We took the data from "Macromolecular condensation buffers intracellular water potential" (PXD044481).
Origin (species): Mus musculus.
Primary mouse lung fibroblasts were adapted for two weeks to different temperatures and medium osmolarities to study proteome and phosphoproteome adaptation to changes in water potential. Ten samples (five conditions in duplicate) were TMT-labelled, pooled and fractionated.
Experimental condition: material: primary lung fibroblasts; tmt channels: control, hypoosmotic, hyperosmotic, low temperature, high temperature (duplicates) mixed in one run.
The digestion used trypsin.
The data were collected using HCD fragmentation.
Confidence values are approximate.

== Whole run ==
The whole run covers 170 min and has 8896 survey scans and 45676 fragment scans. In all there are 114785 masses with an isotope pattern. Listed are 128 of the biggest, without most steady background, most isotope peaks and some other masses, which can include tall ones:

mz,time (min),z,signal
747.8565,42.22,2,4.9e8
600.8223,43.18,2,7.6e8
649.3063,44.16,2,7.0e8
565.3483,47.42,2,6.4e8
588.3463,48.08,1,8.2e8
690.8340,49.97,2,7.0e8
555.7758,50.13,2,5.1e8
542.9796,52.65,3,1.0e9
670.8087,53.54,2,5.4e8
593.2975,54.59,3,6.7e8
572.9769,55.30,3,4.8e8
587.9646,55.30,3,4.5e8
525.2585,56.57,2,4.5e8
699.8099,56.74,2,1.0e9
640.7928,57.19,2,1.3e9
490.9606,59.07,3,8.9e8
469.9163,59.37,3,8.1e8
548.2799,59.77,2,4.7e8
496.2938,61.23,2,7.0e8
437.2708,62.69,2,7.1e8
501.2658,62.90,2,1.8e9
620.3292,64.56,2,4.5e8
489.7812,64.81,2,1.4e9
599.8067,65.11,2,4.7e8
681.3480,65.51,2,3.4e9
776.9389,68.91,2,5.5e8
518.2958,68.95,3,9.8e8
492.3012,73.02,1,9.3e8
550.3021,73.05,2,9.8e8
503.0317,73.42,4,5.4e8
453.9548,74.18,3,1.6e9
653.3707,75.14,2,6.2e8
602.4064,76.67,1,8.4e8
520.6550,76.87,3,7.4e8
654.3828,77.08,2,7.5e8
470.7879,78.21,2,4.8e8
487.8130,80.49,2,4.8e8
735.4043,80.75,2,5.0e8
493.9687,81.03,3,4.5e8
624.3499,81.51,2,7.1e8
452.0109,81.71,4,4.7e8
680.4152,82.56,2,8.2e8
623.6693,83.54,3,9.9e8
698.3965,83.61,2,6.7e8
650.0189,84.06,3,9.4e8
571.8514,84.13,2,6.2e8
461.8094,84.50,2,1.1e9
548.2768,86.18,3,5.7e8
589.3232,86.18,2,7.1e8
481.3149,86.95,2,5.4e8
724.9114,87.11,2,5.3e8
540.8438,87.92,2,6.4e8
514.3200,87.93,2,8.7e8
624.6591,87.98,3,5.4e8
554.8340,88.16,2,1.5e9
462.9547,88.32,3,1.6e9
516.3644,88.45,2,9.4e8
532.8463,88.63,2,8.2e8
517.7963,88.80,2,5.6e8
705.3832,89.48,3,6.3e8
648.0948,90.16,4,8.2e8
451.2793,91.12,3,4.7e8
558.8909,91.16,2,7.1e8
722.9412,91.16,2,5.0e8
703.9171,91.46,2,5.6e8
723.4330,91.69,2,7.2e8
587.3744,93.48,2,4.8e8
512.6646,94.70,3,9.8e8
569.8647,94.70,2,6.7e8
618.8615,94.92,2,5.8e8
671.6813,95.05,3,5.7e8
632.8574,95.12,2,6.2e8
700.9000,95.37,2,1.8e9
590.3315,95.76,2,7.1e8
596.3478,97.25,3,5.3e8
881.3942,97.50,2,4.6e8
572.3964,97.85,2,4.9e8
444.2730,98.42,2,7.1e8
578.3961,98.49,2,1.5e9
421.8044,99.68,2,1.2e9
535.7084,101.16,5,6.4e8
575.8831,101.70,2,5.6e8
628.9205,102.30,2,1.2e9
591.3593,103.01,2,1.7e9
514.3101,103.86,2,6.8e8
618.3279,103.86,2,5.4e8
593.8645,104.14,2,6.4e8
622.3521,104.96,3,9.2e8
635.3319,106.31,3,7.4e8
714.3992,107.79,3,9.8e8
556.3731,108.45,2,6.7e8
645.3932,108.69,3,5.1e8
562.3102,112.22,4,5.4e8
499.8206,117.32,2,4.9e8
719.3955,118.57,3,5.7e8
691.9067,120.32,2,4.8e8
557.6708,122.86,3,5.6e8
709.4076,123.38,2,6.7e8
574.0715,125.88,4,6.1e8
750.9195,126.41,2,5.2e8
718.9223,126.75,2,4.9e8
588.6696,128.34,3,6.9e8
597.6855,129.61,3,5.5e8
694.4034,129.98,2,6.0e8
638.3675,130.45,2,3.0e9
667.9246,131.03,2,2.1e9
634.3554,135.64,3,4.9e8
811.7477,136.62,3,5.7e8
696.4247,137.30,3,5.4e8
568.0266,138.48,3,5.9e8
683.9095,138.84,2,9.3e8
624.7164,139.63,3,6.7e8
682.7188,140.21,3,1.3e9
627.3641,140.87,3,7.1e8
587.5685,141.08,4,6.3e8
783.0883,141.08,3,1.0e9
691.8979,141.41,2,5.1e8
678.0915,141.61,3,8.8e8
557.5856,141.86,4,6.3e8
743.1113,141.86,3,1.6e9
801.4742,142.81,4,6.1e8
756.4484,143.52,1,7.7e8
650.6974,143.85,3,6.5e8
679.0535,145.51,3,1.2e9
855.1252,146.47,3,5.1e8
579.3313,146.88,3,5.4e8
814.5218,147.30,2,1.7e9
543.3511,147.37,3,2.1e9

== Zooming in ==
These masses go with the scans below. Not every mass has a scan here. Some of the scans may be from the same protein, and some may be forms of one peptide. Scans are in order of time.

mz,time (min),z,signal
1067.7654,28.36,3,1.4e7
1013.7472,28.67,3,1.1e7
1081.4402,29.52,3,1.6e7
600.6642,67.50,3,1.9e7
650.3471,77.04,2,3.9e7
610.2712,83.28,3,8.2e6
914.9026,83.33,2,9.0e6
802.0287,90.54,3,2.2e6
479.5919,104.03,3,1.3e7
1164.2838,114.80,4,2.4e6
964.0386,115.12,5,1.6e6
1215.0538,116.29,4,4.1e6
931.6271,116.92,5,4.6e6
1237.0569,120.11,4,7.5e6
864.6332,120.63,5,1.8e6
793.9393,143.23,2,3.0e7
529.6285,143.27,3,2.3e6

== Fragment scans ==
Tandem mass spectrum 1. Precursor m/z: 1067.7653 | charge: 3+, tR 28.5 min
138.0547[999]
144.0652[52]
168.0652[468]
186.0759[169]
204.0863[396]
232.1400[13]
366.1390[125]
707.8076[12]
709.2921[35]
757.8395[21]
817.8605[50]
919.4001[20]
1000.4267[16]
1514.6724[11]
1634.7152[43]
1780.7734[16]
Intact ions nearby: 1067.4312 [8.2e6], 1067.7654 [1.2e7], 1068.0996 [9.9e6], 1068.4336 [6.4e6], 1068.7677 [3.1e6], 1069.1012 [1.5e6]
Ion assignments:
232.1400 y2 +GR
709.2921 y6
138.0547 oxonium HexNAc fragment
144.0652 oxonium HexNAc fragment
168.0652 oxonium HexNAc-2H2O
186.0759 oxonium HexNAc-H2O
204.0863 oxonium HexNAc
366.1390 oxonium HexHexNAc
817.8605 Y1^2
919.4001 Y2^2
1000.4267 Y3^2
1634.7152 Y1
1780.7734 Y1+Fuc
Best hit: [TMT6plex]-N[Glycan:HexNAc4Hex5Fuc1]YTDC[Carbamidomethyl]TSEGR selected as M+1, probability 90%
Protein: Fibronectin (Fn1, P11276)

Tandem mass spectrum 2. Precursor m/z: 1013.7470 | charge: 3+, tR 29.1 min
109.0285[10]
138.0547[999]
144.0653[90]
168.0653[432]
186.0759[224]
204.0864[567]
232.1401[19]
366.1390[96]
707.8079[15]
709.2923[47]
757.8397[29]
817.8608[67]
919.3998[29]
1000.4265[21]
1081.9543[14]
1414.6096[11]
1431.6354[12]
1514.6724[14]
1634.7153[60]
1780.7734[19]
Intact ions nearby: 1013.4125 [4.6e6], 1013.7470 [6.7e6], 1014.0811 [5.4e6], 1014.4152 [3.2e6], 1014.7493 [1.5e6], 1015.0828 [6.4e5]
Ion assignments:
232.1401 y2 +GR
709.2923 y6
138.0547 oxonium HexNAc fragment
144.0653 oxonium HexNAc fragment
168.0653 oxonium HexNAc-2H2O
186.0759 oxonium HexNAc-H2O
204.0864 oxonium HexNAc
366.1390 oxonium HexHexNAc
817.8608 Y1^2
919.3998 Y2^2
1000.4265 Y3^2
1431.6354 Y0
1634.7153 Y1
1780.7734 Y1+Fuc
Best hit: [TMT6plex]-N[Glycan:HexNAc4Hex4Fuc1]YTDC[Carbamidomethyl]TSEGR selected as M+1, probability 90%
Protein: Fibronectin (Fn1, P11276)

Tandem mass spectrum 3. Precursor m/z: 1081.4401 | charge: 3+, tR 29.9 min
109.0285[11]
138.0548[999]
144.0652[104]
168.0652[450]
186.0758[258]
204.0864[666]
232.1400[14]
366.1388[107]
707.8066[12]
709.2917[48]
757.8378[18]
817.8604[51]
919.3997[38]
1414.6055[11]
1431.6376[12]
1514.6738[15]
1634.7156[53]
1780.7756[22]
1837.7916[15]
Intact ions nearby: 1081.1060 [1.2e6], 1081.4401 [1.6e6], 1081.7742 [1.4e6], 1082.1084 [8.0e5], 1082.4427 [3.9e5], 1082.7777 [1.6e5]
Ion assignments:
232.1400 y2 +GR
709.2917 y6
138.0548 oxonium HexNAc fragment
144.0652 oxonium HexNAc fragment
168.0652 oxonium HexNAc-2H2O
186.0758 oxonium HexNAc-H2O
204.0864 oxonium HexNAc
366.1388 oxonium HexHexNAc
817.8604 Y1^2
919.3997 Y2^2
1431.6376 Y0
1634.7156 Y1
1780.7756 Y1+Fuc
1837.7916 Y2
Best hit: [TMT6plex]-N[Glycan:HexNAc5Hex4Fuc1]YTDC[Carbamidomethyl]TSEGR selected as M+1, probability 90%
Protein: Fibronectin (Fn1, P11276)

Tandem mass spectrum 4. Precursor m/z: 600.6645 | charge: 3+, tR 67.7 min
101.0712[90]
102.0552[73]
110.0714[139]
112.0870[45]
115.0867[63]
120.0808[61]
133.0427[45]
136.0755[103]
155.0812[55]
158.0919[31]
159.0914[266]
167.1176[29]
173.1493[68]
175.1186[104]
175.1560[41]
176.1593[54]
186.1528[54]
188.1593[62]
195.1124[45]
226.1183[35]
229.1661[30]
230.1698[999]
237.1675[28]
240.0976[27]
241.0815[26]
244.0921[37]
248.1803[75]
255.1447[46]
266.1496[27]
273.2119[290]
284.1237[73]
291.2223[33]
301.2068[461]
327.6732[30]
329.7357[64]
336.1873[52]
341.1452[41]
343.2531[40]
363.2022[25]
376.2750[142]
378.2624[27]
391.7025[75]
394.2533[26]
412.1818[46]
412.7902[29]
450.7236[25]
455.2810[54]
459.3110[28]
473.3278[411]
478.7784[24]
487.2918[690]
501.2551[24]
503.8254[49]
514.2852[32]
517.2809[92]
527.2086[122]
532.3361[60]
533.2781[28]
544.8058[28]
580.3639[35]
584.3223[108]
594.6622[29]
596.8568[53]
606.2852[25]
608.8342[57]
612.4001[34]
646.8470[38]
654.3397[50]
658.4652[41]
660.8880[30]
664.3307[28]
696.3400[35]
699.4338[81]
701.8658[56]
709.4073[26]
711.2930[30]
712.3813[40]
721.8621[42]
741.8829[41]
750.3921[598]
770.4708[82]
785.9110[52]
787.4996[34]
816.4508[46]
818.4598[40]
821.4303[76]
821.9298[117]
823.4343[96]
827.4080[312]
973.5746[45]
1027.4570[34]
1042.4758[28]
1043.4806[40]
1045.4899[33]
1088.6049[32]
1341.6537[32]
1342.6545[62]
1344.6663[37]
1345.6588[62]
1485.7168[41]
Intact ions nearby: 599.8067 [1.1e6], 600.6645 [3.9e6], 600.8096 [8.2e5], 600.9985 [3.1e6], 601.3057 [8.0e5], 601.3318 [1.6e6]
Ion assignments:
376.2750 y1 +K[TMT6plex]
473.3278 y2 +P
237.1675 y2^2
787.4996 y5 +ASR
394.2533 y5^2
973.5746 y6 +W
487.2918 y6^2
1088.6049 y7 +D
544.8058 y7^2
608.8342 y8^2 +Q
701.8658 y10^2 +GE
750.3921 y11^2 +P
301.2068 b1 +[TMT6plex]-A
455.2810 b3 +PG
584.3223 b4 +E
712.3813 b5 +Q
827.4080 b6 +D
664.3307 b10^2
612.4001 y3-NH3
699.4338 y4-NH3
770.4708 y5-NH3
478.7784 y6-NH3^2
741.8829 y11-NH3^2
273.2119 a1
594.6622 prec-H2O^3
155.0812 internal-PG
244.0921 internal-QD
284.1237 internal-PGE
412.1818 internal-PGEQ
501.2551 internal-WASR
527.2086 internal-PGEQD
101.0712 imm Q
102.0552 imm E
112.0870 imm R-NH3
159.0914 imm W
230.1698 cleaved tag
Best hit: [TMT6plex]-APGEQDWASRPK[TMT6plex], probability 99%
Protein: Interferon regulatory factor 2-binding protein 2 (Irf2bp2, E9Q1P8)

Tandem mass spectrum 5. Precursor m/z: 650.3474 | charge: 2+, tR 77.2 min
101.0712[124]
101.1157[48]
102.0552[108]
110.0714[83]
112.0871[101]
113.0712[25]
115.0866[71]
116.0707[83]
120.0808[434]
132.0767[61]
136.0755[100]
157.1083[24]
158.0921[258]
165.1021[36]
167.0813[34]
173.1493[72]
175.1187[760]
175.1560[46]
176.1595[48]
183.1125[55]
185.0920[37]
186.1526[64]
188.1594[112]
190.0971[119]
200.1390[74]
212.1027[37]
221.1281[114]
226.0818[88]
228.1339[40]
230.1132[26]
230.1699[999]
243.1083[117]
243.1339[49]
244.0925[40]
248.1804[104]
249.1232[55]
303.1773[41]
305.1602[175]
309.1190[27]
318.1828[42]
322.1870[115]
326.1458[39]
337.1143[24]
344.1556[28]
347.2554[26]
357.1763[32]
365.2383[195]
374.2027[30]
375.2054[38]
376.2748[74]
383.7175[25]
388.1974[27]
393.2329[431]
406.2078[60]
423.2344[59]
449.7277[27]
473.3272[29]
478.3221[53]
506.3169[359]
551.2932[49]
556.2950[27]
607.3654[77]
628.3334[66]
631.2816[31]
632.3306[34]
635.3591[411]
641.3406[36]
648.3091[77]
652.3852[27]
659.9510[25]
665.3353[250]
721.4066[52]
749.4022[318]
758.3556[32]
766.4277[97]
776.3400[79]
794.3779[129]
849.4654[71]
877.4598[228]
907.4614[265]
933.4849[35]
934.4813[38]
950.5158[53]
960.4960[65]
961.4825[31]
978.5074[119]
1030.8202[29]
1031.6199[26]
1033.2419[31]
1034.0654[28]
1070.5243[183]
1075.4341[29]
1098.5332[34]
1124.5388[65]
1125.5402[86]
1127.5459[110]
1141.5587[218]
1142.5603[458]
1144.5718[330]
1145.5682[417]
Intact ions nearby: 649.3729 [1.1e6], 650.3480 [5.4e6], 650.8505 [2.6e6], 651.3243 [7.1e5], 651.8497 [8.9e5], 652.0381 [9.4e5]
Ion assignments:
175.1187 y1 +R
322.1870 y2 +F
423.2344 y3 +T
551.2932 y4 +Q
665.3353 y5 +N
794.3779 y6 +E
907.4614 y7 +L
393.2329 b1 +[TMT6plex]-Y
506.3169 b2 +L
635.3591 b3 +E
749.4022 b4 +N
877.4598 b5 +Q
978.5074 b6 +T
157.1083 y1-H2O
158.0921 y1-NH3
305.1602 y2-NH3
406.2078 y3-NH3
648.3091 y5-NH3
960.4960 b6-H2O
961.4825 b6-NH3
365.2383 a1
478.3221 a2
607.3654 a3
721.4066 a4
849.4654 a5
950.5158 a6
641.3406 prec-H2O^2
212.1027 internal-QT-H2O
221.1281 internal-TF-CO
226.0818 internal-EN-H2O
230.1132 internal-QT
243.1083 internal-NQ
243.1339 internal-LE
244.0925 internal-EN
249.1232 internal-TF
326.1458 internal-NQT-H2O
344.1556 internal-NQT
357.1763 internal-LEN
101.0712 imm Q
102.0552 imm E
112.0871 imm R-NH3
120.0808 imm F
136.0755 imm Y
230.1699 cleaved tag
Best hit: [TMT6plex]-YLENQTFR, probability 99%
Protein: Kinesin-like protein KIF2A (Kif2a, P28740)

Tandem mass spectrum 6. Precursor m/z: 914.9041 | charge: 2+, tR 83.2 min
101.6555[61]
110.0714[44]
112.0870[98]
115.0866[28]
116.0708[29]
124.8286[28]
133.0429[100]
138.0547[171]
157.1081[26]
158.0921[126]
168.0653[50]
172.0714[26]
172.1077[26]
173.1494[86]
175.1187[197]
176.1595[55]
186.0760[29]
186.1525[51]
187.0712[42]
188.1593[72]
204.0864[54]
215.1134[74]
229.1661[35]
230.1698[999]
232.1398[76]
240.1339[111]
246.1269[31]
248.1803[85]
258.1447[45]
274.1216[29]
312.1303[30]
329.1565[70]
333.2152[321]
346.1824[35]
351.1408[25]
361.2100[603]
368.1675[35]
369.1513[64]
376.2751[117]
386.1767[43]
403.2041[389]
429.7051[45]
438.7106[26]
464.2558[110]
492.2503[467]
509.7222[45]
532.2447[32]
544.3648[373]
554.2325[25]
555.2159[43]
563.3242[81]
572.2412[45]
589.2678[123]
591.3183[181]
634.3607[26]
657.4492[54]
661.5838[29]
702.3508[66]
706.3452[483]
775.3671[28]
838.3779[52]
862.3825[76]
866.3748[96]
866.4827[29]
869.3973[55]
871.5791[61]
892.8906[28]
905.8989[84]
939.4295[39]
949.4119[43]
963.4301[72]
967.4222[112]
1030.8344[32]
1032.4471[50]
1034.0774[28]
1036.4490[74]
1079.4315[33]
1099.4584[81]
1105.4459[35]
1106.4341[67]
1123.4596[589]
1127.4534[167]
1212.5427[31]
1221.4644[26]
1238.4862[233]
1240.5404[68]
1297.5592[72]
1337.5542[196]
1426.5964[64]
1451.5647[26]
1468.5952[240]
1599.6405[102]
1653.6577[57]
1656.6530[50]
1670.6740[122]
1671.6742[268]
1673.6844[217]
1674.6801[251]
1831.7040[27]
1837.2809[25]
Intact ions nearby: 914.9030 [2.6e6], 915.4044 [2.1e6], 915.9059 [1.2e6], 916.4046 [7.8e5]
Ion assignments:
175.1187 y1 +R
232.1398 y2 +G
346.1824 y3 +N
403.2041 y4 +G
532.2447 y5 +E
589.2678 y6 +G
702.3508 y7 +L
862.3825 y8 +C[Carbamidomethyl]
963.4301 y9 +T
1123.4596 y10 +C[Carbamidomethyl]
1238.4862 y11 +D
1337.5542 y12 +V
1468.5952 y13 +M
361.2100 b1 +[TMT6plex]-M
492.2503 b2 +M
591.3183 b3 +V
706.3452 b4 +D
866.3748 b5 +C[Carbamidomethyl]
967.4222 b6 +T
1127.4534 b7 +C[Carbamidomethyl]
1240.5404 b8 +L
1297.5592 b9 +G
1426.5964 b10 +E
157.1081 y1-H2O
158.0921 y1-NH3
215.1134 y2-NH3
329.1565 y3-NH3
386.1767 y4-NH3
572.2412 y6-NH3
1105.4459 y10-H2O
1106.4341 y10-NH3
1221.4644 y11-NH3
1451.5647 y13-NH3
949.4119 b6-H2O
333.2152 a1
464.2558 a2
563.3242 a3
838.3779 a5
939.4295 a6
1099.4584 a7
1212.5427 a8
905.8989 prec-H2O^2
172.0714 internal-GN
187.0712 internal-GE
246.1269 internal-C[Carbamidomethyl]L-CO
274.1216 internal-C[Carbamidomethyl]L
112.0870 imm R-NH3
133.0429 imm C(cam)
230.1698 cleaved tag
Best hit: [TMT6plex]-MMVDC[Carbamidomethyl]TC[Carbamidomethyl]LGEGNGR, probability 99%
Protein: Fibronectin (Fn1, P11276)

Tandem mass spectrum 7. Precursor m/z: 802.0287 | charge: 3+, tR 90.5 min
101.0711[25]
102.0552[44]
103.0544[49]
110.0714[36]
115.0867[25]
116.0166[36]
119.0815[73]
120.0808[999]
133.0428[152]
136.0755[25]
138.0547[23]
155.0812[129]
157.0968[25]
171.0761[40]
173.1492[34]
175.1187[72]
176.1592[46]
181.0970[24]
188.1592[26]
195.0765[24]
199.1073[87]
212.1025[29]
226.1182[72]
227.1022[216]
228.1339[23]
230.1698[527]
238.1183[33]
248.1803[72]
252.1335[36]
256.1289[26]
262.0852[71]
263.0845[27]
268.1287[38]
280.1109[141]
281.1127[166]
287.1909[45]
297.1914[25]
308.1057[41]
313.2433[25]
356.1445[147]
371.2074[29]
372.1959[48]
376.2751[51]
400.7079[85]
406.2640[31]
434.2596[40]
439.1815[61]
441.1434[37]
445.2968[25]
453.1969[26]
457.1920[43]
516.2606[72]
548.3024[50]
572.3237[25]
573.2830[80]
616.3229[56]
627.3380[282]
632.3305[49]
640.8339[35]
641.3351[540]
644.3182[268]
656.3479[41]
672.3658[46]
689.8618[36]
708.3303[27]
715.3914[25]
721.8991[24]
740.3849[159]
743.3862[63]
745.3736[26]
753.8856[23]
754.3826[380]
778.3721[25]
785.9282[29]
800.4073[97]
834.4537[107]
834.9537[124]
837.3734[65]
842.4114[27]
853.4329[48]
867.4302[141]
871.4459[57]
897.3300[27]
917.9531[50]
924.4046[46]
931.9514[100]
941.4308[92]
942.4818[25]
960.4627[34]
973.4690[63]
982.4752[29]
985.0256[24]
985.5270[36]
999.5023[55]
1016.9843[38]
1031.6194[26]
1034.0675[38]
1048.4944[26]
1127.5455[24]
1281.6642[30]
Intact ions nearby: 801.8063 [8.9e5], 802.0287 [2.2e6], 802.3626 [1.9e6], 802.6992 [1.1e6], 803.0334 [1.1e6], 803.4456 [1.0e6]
Ion assignments:
281.1127 y2 +FD
441.1434 y3 +C[Carbamidomethyl]
897.3300 y7
287.1909 b1 +[TMT6plex]-G
434.2596 b2 +F
548.3024 b3 +N
708.3303 b4 +C[Carbamidomethyl]
837.3734 b5 +E
924.4046 b6 +S
1281.6642 b7 +K[TMT6plex]
641.3351 b7^2
689.8618 b8^2 +P
754.3826 b9^2 +E
867.4302 b11^2 +PE
931.9514 b12^2 +E
982.4752 b13^2 +T
632.3305 b7-H2O^2
745.3736 b9-H2O^2
973.4690 b13-H2O^2
406.2640 a2
356.1445 internal-EPE
453.1969 internal-PEPE
457.1920 internal-PEET
102.0552 imm E
120.0808 imm F
133.0428 imm C(cam)
230.1698 cleaved tag
Best hit: [TMT6plex]-GFNC[Carbamidomethyl]ESK[TMT6plex]PEPEETC[Carbamidomethyl]FD, probability 99%
Protein: Fibronectin (Fn1, P11276)

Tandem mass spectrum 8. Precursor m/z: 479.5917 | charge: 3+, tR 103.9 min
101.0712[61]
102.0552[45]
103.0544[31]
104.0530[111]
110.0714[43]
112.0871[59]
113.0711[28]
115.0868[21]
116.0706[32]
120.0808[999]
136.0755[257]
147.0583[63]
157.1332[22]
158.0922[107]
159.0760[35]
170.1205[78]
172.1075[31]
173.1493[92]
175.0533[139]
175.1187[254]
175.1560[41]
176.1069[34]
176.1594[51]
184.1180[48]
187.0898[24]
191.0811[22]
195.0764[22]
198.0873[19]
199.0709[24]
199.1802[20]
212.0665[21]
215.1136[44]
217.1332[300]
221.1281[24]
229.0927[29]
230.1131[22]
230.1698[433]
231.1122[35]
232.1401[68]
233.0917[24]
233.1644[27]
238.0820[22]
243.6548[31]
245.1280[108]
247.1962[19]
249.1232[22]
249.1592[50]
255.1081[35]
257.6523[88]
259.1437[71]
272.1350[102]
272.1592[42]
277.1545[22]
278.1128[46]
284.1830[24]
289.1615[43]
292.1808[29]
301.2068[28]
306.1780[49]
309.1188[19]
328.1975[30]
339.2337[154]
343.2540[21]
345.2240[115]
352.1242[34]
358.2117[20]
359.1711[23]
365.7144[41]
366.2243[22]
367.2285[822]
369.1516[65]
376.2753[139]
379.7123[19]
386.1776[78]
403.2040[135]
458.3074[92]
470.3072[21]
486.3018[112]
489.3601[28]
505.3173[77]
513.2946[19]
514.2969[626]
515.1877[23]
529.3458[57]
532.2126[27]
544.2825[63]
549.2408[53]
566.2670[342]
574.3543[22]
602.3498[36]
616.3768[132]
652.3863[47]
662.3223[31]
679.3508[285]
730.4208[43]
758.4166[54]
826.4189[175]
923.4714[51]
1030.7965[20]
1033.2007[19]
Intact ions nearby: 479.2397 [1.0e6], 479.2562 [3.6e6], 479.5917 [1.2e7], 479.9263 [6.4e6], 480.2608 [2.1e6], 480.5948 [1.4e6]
Ion assignments:
175.1187 y1 +R
289.1615 y2 +N
403.2040 y3 +N
566.2670 y4 +Y
679.3508 y5 +L
826.4189 y6 +F
923.4714 y7 +P
367.2285 b1 +[TMT6plex]-H
184.1180 b1^2
514.2969 b2 +F
257.6523 b2^2
306.1780 b3^2 +P
758.4166 b4 +F
379.7123 b4^2
158.0922 y1-NH3
272.1350 y2-NH3
386.1776 y3-NH3
549.2408 y4-NH3
662.3223 y5-NH3
339.2337 a1
486.3018 a2
730.4208 a4
217.1332 internal-FP-CO
229.0927 internal-NN
245.1280 internal-FP
249.1592 internal-LY-CO
277.1545 internal-LY
278.1128 internal-YN
358.2117 internal-PFL
110.0714 imm H
112.0871 imm R-NH3
120.0808 imm F
136.0755 imm Y
230.1698 cleaved tag
Best hit: [TMT6plex]-HFPFLYNNR, probability 99%
Protein: Fibronectin (Fn1, P11276)

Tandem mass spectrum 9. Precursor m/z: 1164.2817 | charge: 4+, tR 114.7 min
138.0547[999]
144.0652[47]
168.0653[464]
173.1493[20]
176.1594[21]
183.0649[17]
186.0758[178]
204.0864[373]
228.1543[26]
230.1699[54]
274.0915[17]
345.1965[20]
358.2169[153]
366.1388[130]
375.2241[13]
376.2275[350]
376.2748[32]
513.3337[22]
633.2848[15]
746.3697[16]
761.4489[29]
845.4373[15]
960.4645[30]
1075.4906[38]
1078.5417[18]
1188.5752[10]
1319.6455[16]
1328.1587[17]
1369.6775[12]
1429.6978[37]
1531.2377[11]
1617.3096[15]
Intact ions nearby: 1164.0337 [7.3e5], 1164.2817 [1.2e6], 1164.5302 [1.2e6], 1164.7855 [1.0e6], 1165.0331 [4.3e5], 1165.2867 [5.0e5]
Ion assignments:
376.2748 y1 +K[TMT6plex]
513.3337 y2 +H
761.4489 y4 +TF
345.1965 b1 +[TMT6plex]-D
633.2848 b3 +QC[Carbamidomethyl]
746.3697 b4 +I
845.4373 b5 +V
960.4645 b6 +D
1075.4906 b7 +D
1188.5752 b8 +I
138.0547 oxonium HexNAc fragment
144.0652 oxonium HexNAc fragment
168.0653 oxonium HexNAc-2H2O
186.0758 oxonium HexNAc-H2O
204.0864 oxonium HexNAc
366.1388 oxonium HexHexNAc
1328.1587 Y0^2
1429.6978 Y1^2
1531.2377 Y2^2
230.1699 cleaved tag
Best hit: [TMT6plex]-DQC[Carbamidomethyl]IVDDITYNVNDTFHK[TMT6plex], glycosylated (about 1997 Da of glycan, composition uncertain), taking the precursor as the M+2 isotope peak, probability 90%
Protein: Fibronectin (Fn1, P11276)

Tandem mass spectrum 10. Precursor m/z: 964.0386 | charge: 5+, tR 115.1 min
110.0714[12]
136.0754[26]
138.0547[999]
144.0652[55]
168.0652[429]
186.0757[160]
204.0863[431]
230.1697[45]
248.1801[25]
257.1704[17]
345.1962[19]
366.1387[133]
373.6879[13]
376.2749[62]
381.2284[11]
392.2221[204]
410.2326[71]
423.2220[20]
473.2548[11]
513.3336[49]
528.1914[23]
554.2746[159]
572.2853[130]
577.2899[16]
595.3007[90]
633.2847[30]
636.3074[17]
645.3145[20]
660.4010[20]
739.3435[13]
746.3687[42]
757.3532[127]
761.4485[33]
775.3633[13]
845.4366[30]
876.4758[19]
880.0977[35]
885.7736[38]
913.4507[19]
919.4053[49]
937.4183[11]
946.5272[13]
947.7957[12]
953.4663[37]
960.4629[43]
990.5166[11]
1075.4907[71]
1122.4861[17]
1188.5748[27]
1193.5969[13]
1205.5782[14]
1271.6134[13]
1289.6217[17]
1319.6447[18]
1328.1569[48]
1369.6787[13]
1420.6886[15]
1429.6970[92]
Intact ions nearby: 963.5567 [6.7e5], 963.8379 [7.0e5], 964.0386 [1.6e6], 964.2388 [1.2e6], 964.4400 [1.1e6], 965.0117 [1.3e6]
Ion assignments:
376.2749 y1 +K[TMT6plex]
513.3336 y2 +H
257.1704 y2^2
660.4010 y3 +F
761.4485 y4 +T
381.2284 y4^2
876.4758 y5 +D
990.5166 y6 +N
345.1962 b1 +[TMT6plex]-D
473.2548 b2 +Q
633.2847 b3 +C[Carbamidomethyl]
746.3687 b4 +I
845.4366 b5 +V
960.4629 b6 +D
1075.4907 b7 +D
1188.5748 b8 +I
1289.6217 b9 +T
1271.6134 b9-H2O
138.0547 oxonium HexNAc fragment
144.0652 oxonium HexNAc fragment
168.0652 oxonium HexNAc-2H2O
186.0757 oxonium HexNAc-H2O
204.0863 oxonium HexNAc
366.1387 oxonium HexHexNAc
528.1914 oxonium Hex2HexNAc
885.7736 Y0^3
953.4663 Y1^3
1328.1569 Y0^2
1429.6970 Y1^2
110.0714 imm H
136.0754 imm Y
230.1697 cleaved tag
Best hit: [TMT6plex]-DQC[Carbamidomethyl]IVDDITYNVNDTFHK[TMT6plex], glycosylated (about 2159 Da of glycan, composition uncertain), taking the precursor as the M+2 isotope peak, probability 90%
Protein: Fibronectin (Fn1, P11276)

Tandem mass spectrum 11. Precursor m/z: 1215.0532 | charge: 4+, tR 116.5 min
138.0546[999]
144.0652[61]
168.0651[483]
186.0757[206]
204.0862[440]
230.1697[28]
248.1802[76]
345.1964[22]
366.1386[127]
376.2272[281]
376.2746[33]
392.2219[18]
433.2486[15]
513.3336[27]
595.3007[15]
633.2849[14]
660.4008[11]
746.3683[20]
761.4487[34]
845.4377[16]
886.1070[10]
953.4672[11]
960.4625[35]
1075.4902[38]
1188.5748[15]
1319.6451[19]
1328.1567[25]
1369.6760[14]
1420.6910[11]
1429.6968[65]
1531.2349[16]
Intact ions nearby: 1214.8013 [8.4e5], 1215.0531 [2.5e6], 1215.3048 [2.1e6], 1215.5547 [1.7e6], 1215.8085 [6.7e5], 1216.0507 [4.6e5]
Ion assignments:
376.2746 y1 +K[TMT6plex]
513.3336 y2 +H
660.4008 y3 +F
761.4487 y4 +T
345.1964 b1 +[TMT6plex]-D
633.2849 b3 +QC[Carbamidomethyl]
746.3683 b4 +I
845.4377 b5 +V
960.4625 b6 +D
1075.4902 b7 +D
1188.5748 b8 +I
138.0546 oxonium HexNAc fragment
144.0652 oxonium HexNAc fragment
168.0651 oxonium HexNAc-2H2O
186.0757 oxonium HexNAc-H2O
204.0862 oxonium HexNAc
366.1386 oxonium HexHexNAc
953.4672 Y1^3
1328.1567 Y0^2
1429.6968 Y1^2
1531.2349 Y2^2
230.1697 cleaved tag
Best hit: [TMT6plex]-DQC[Carbamidomethyl]IVDDITYNVNDTFHK[TMT6plex], glycosylated (about 2200 Da of glycan, composition uncertain), taking the precursor as the M+2 isotope peak, probability 90%
Protein: Fibronectin (Fn1, P11276)

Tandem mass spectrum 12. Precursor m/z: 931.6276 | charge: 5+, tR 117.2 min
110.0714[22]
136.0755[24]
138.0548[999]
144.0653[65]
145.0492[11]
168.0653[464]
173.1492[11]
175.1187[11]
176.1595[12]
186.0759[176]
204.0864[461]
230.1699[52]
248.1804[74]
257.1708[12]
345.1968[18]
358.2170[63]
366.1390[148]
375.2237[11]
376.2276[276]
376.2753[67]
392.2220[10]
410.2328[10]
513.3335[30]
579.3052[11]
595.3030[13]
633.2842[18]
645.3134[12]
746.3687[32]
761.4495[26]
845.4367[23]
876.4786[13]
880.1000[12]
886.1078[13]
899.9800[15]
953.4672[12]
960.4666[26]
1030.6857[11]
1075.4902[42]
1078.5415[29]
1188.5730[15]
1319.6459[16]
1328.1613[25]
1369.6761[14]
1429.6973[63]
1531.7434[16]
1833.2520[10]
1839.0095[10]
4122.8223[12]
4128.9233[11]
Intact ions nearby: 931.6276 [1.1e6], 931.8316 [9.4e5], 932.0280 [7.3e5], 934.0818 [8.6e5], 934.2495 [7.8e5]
Ion assignments:
376.2753 y1 +K[TMT6plex]
513.3335 y2 +H
257.1708 y2^2
761.4495 y4 +TF
876.4786 y5 +D
345.1968 b1 +[TMT6plex]-D
633.2842 b3 +QC[Carbamidomethyl]
746.3687 b4 +I
845.4367 b5 +V
960.4666 b6 +D
1075.4902 b7 +D
1188.5730 b8 +I
138.0548 oxonium HexNAc fragment
144.0653 oxonium HexNAc fragment
168.0653 oxonium HexNAc-2H2O
186.0759 oxonium HexNAc-H2O
204.0864 oxonium HexNAc
366.1390 oxonium HexHexNAc
953.4672 Y1^3
1328.1613 Y0^2
1429.6973 Y1^2
110.0714 imm H
136.0755 imm Y
230.1699 cleaved tag
Best hit: [TMT6plex]-DQC[Carbamidomethyl]IVDDITYNVNDTFHK[TMT6plex], glycosylated (about 1997 Da of glycan, composition uncertain), taking the precursor as the M+2 isotope peak, probability 90%
Protein: Fibronectin (Fn1, P11276)

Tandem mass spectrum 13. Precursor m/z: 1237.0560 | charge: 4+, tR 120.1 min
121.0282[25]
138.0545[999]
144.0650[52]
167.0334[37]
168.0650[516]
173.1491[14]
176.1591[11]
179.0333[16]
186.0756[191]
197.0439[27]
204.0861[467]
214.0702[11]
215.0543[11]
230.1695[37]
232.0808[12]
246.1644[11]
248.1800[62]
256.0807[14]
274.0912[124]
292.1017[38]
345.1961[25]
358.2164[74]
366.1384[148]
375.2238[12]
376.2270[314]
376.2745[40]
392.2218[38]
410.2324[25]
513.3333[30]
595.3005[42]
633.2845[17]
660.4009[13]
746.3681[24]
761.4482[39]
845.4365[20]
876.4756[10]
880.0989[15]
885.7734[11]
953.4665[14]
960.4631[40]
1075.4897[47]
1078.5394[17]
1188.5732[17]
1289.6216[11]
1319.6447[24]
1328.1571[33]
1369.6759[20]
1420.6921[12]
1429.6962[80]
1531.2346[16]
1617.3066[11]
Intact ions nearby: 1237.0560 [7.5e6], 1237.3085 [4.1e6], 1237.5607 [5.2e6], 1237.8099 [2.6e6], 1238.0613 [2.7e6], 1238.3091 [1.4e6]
Ion assignments:
376.2745 y1 +K[TMT6plex]
513.3333 y2 +H
660.4009 y3 +F
761.4482 y4 +T
876.4756 y5 +D
345.1961 b1 +[TMT6plex]-D
633.2845 b3 +QC[Carbamidomethyl]
746.3681 b4 +I
845.4365 b5 +V
960.4631 b6 +D
1075.4897 b7 +D
1188.5732 b8 +I
1289.6216 b9 +T
138.0545 oxonium HexNAc fragment
144.0650 oxonium HexNAc fragment
168.0650 oxonium HexNAc-2H2O
186.0756 oxonium HexNAc-H2O
204.0861 oxonium HexNAc
274.0912 oxonium NeuAc-H2O
292.1017 oxonium NeuAc
366.1384 oxonium HexHexNAc
885.7734 Y0^3
953.4665 Y1^3
1328.1571 Y0^2
1429.6962 Y1^2
1531.2346 Y2^2
230.1695 cleaved tag
Best hit: [TMT6plex]-DQC[Carbamidomethyl]IVDDITYNVNDTFHK[TMT6plex], glycosylated (about 2288 Da of glycan, composition uncertain), taking the precursor as the M+2 isotope peak, probability 90%
Protein: Fibronectin (Fn1, P11276)

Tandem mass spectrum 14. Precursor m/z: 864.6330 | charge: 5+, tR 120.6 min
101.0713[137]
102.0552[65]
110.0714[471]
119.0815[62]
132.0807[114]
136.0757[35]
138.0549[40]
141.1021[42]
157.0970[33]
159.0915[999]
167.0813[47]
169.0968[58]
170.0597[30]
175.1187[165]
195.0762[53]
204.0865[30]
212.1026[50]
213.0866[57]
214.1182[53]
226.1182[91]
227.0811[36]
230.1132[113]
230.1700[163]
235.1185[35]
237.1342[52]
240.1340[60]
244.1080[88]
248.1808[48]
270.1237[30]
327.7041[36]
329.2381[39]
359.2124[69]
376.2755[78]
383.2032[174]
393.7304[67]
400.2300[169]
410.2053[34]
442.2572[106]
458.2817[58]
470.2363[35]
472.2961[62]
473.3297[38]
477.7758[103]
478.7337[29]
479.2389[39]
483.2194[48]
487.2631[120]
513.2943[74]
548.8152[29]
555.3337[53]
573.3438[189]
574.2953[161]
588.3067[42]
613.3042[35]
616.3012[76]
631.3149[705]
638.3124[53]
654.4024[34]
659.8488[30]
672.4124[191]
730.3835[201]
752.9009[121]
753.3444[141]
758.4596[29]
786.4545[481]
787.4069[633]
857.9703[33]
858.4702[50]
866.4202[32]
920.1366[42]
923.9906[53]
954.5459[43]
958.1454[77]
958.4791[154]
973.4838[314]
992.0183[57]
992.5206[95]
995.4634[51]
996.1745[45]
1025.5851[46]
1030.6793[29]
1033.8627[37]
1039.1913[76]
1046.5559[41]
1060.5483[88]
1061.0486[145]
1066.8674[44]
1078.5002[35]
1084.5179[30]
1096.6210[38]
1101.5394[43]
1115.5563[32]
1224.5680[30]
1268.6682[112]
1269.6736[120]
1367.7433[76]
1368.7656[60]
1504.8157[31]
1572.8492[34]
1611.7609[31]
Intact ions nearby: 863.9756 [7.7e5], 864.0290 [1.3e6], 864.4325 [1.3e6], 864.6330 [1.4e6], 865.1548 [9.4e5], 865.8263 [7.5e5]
Ion assignments:
175.1187 y1 +R
400.2300 y3 +PQ
487.2631 y4 +S
574.2953 y5 +S
631.3149 y6 +G
730.3835 y7 +V
787.4069 y8 +G
973.4838 y9 +W
1101.5394 y10 +Q
359.2124 b1 +[TMT6plex]-E
472.2961 b2 +L
573.3438 b3 +T
672.4124 b4 +V
786.4545 b5 +N
954.5459 b7 +PA
1025.5851 b8 +A
1096.6210 b9 +A
1268.6682 b11 +GD
1367.7433 b12 +V
752.9009 b13^2 +H
857.9703 b15^2 +PI
992.0183 b17^2 +MH
1060.5483 b18^2 +H
958.1454 b25^3
383.2032 y3-NH3
470.2363 y4-NH3
613.3042 y6-H2O
478.7337 y9-NH3^2
1084.5179 y10-NH3
555.3337 b3-H2O
654.4024 b4-H2O
758.4596 a5
141.1021 internal-PA-CO
157.0970 internal-GV
169.0968 internal-PA
212.1026 internal-NP
214.1182 internal-VN
226.1182 internal-PQ
230.1132 internal-TQ
235.1185 internal-HP
237.1342 internal-VH
240.1340 internal-PAA
244.1080 internal-WG
410.2053 internal-PPSQ
483.2194 internal-PAAAGD
616.3012 internal-PIMHH
638.3124 internal-PPSQID
101.0713 imm Q
102.0552 imm E
110.0714 imm H
159.0915 imm W
230.1700 cleaved tag
479.2389 y9-NH3^2 isotope
858.4702 b15^2 isotope
958.4791 b25^3 isotope
992.5206 b17^2 isotope
1061.0486 b18^2 isotope
1269.6736 b11 isotope
Best hit: [TMT6plex]-ELTVNPAAAGDVHPIMHHPPSQIDDLETQWGVGSSPQR selected as M+3, probability 95%
Protein: Kinesin-like protein KIF2A (Kif2a, P28740)

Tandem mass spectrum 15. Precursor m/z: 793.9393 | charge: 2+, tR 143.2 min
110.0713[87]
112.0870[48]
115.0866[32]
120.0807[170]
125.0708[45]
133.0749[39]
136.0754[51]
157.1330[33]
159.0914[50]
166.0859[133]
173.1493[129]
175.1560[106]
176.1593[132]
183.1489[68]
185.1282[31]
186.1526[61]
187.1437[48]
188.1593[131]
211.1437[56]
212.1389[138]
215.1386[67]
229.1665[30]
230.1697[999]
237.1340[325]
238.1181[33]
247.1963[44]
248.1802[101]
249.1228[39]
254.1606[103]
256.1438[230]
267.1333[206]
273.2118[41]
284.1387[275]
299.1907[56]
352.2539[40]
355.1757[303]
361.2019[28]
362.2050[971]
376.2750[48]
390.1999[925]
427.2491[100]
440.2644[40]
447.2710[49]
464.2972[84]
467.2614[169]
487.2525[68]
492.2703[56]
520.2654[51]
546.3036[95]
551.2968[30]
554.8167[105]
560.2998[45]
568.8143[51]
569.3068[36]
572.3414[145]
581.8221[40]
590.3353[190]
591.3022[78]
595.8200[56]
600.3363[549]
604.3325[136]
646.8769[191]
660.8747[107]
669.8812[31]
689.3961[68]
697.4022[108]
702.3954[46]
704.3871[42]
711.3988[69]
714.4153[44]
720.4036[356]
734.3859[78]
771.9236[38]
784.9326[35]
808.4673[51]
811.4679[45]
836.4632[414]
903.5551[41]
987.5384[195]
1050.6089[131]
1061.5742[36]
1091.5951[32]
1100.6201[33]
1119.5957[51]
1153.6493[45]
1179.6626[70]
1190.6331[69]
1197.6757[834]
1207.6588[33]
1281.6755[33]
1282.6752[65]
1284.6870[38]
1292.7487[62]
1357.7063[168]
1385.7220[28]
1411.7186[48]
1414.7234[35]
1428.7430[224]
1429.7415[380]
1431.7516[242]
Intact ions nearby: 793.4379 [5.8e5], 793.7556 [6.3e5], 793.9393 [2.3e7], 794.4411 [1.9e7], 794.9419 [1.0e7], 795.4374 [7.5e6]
Ion assignments:
166.0859 y1 +F
267.1333 y2 +T
734.3859 y6
987.5384 y8 +PR
1100.6201 y9 +L
1197.6757 y10 +P
390.1999 b1 +[TMT6plex]-C[Carbamidomethyl]
487.2525 b2 +P
600.3363 b3 +L
427.2491 b5^2 +PR
568.8143 b7^2 +PW
1207.6588 b8 +A
604.3325 b8^2
660.8747 b9^2 +L
711.3988 b10^2 +T
249.1228 y2-H2O
1179.6626 y10-H2O
590.3353 y10-H2O^2
836.4632 b5-NH3
467.2614 b6-NH3^2
1119.5957 b7-NH3
560.2998 b7-NH3^2
1190.6331 b8-NH3
595.8200 b8-NH3^2
702.3954 b10-H2O^2
362.2050 a1
572.3414 a3
784.9326 prec-H2O^2
157.1330 internal-AL-CO
183.1489 internal-PL-CO
185.1282 internal-AL
187.1437 internal-LT-CO
211.1437 internal-PL
215.1386 internal-LT
254.1606 internal-PR
256.1438 internal-PW-CO
284.1387 internal-PW
355.1757 internal-PWA
464.2972 internal-PLPR
569.3068 internal-PWALT
112.0870 imm R-NH3
120.0807 imm F
159.0914 imm W
230.1697 cleaved tag
Best hit: [TMT6plex]-C[Carbamidomethyl]PLPRPWALTF, probability 99%
Protein: Fructose-bisphosphate aldolase C (Aldoc, P05063)

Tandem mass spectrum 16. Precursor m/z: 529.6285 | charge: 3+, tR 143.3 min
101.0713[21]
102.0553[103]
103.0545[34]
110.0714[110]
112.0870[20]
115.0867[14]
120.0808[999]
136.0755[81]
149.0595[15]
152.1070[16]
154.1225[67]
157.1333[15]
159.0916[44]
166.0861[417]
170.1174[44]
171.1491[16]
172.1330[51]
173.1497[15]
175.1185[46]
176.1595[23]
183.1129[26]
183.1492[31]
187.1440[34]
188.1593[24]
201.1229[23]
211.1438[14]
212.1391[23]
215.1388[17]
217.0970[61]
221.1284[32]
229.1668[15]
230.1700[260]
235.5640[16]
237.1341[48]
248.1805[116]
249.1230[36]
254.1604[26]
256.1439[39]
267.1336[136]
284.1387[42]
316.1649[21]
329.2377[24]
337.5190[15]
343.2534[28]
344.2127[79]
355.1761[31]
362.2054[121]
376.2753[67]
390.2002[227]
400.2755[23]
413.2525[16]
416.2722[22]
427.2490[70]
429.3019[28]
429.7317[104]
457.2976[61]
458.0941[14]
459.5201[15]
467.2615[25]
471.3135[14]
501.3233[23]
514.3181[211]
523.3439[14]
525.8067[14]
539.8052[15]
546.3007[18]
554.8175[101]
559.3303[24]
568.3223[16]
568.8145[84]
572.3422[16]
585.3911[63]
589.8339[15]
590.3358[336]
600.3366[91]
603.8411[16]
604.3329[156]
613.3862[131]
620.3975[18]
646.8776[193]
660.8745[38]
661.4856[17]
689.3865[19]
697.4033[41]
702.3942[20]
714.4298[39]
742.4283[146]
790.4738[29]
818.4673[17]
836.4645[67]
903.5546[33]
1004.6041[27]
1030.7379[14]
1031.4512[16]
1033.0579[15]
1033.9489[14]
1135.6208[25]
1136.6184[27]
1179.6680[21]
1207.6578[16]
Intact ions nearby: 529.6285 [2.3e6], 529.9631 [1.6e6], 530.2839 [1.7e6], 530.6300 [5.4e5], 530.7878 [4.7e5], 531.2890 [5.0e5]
Same neutral mass as scan 15, in a different charge state and at about the same time. Recurring here: scan 15's b3, b5^2, b7^2, b8, b8^2, b9^2, y1 and y2.
Ion assignments:
166.0861 y1 +F
267.1336 y2 +T
390.2002 b1 +[TMT6plex]-C[Carbamidomethyl]
600.3366 b3 +PL
427.2490 b5^2 +PR
1136.6184 b7 +PW
568.8145 b7^2
1207.6578 b8 +A
604.3329 b8^2
660.8745 b9^2 +L
249.1230 y2-H2O
1179.6680 y10-H2O
590.3358 y10-H2O^2
836.4645 b5-NH3
467.2615 b6-NH3^2
702.3942 b10-H2O^2
362.2054 a1
572.3422 a3
183.1492 internal-PL-CO
187.1440 internal-LT-CO
211.1438 internal-PL
215.1388 internal-LT
254.1604 internal-PR
256.1439 internal-PW-CO
284.1387 internal-PW
355.1761 internal-PWA
112.0870 imm R-NH3
120.0808 imm F
159.0916 imm W
230.1700 cleaved tag
Best hit: [TMT6plex]-C[Carbamidomethyl]PLPRPWALTF, probability 99%
Protein: Fructose-bisphosphate aldolase C (Aldoc, P05063)

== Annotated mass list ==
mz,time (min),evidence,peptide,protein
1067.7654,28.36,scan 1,[TMT6plex]-N[Glycan:HexNAc4Hex5Fuc1]YTDC[Carbamidomethyl]TSEGR selected as M+1,Fn1
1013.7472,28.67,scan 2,[TMT6plex]-N[Glycan:HexNAc4Hex4Fuc1]YTDC[Carbamidomethyl]TSEGR selected as M+1,Fn1
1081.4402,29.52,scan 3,[TMT6plex]-N[Glycan:HexNAc5Hex4Fuc1]YTDC[Carbamidomethyl]TSEGR selected as M+1,Fn1
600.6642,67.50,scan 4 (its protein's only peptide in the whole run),[TMT6plex]-APGEQDWASRPK[TMT6plex],Irf2bp2 (rests on one peptide)
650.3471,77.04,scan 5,[TMT6plex]-YLENQTFR,Kif2a
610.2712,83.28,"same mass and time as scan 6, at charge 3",[TMT6plex]-MMVDC[Carbamidomethyl]TC[Carbamidomethyl]LGEGNGR,Fn1
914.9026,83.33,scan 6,[TMT6plex]-MMVDC[Carbamidomethyl]TC[Carbamidomethyl]LGEGNGR,Fn1
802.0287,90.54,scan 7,[TMT6plex]-GFNC[Carbamidomethyl]ESK[TMT6plex]PEPEETC[Carbamidomethyl]FD,Fn1
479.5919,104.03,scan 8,[TMT6plex]-HFPFLYNNR,Fn1
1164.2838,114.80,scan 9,"[TMT6plex]-DQC[Carbamidomethyl]IVDDITYNVNDTFHK[TMT6plex] plus an N-glycan near 1997 Da; its composition is open, taking the precursor as the M+2 isotope peak",Fn1
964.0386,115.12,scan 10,"[TMT6plex]-DQC[Carbamidomethyl]IVDDITYNVNDTFHK[TMT6plex] carrying about 2159 Da of N-glycan of unsettled composition, taking the precursor as the M+2 isotope peak",Fn1
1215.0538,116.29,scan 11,"[TMT6plex]-DQC[Carbamidomethyl]IVDDITYNVNDTFHK[TMT6plex], glycosylated (about 2200 Da of glycan, composition uncertain), taking the precursor as the M+2 isotope peak",Fn1
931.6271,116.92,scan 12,"[TMT6plex]-DQC[Carbamidomethyl]IVDDITYNVNDTFHK[TMT6plex] with an N-glycan of about 1997 Da, composition not settled, taking the precursor as the M+2 isotope peak",Fn1
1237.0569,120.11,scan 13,"[TMT6plex]-DQC[Carbamidomethyl]IVDDITYNVNDTFHK[TMT6plex] carrying about 2288 Da of N-glycan of unsettled composition, taking the precursor as the M+2 isotope peak",Fn1
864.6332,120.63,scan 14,[TMT6plex]-ELTVNPAAAGDVHPIMHHPPSQIDDLETQWGVGSSPQR selected as M+3,Kif2a
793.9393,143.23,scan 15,[TMT6plex]-C[Carbamidomethyl]PLPRPWALTF,Aldoc
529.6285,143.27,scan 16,[TMT6plex]-C[Carbamidomethyl]PLPRPWALTF,Aldoc

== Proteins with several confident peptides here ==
- Scans 1, 2, 3, 6, 7, 8, 9, 10, 11, 12 and 13: 5 peptides of Fibronectin (Fn1, P11276). These scans cover residues 85-100, 210-223, 421-439 and 516-533 of its 2477 residues.
- Scans 5 and 14: 2 peptides of Kinesin-like protein KIF2A (Kif2a, P28740). These scans cover residues 267-274 and 551-588 of its 705 residues.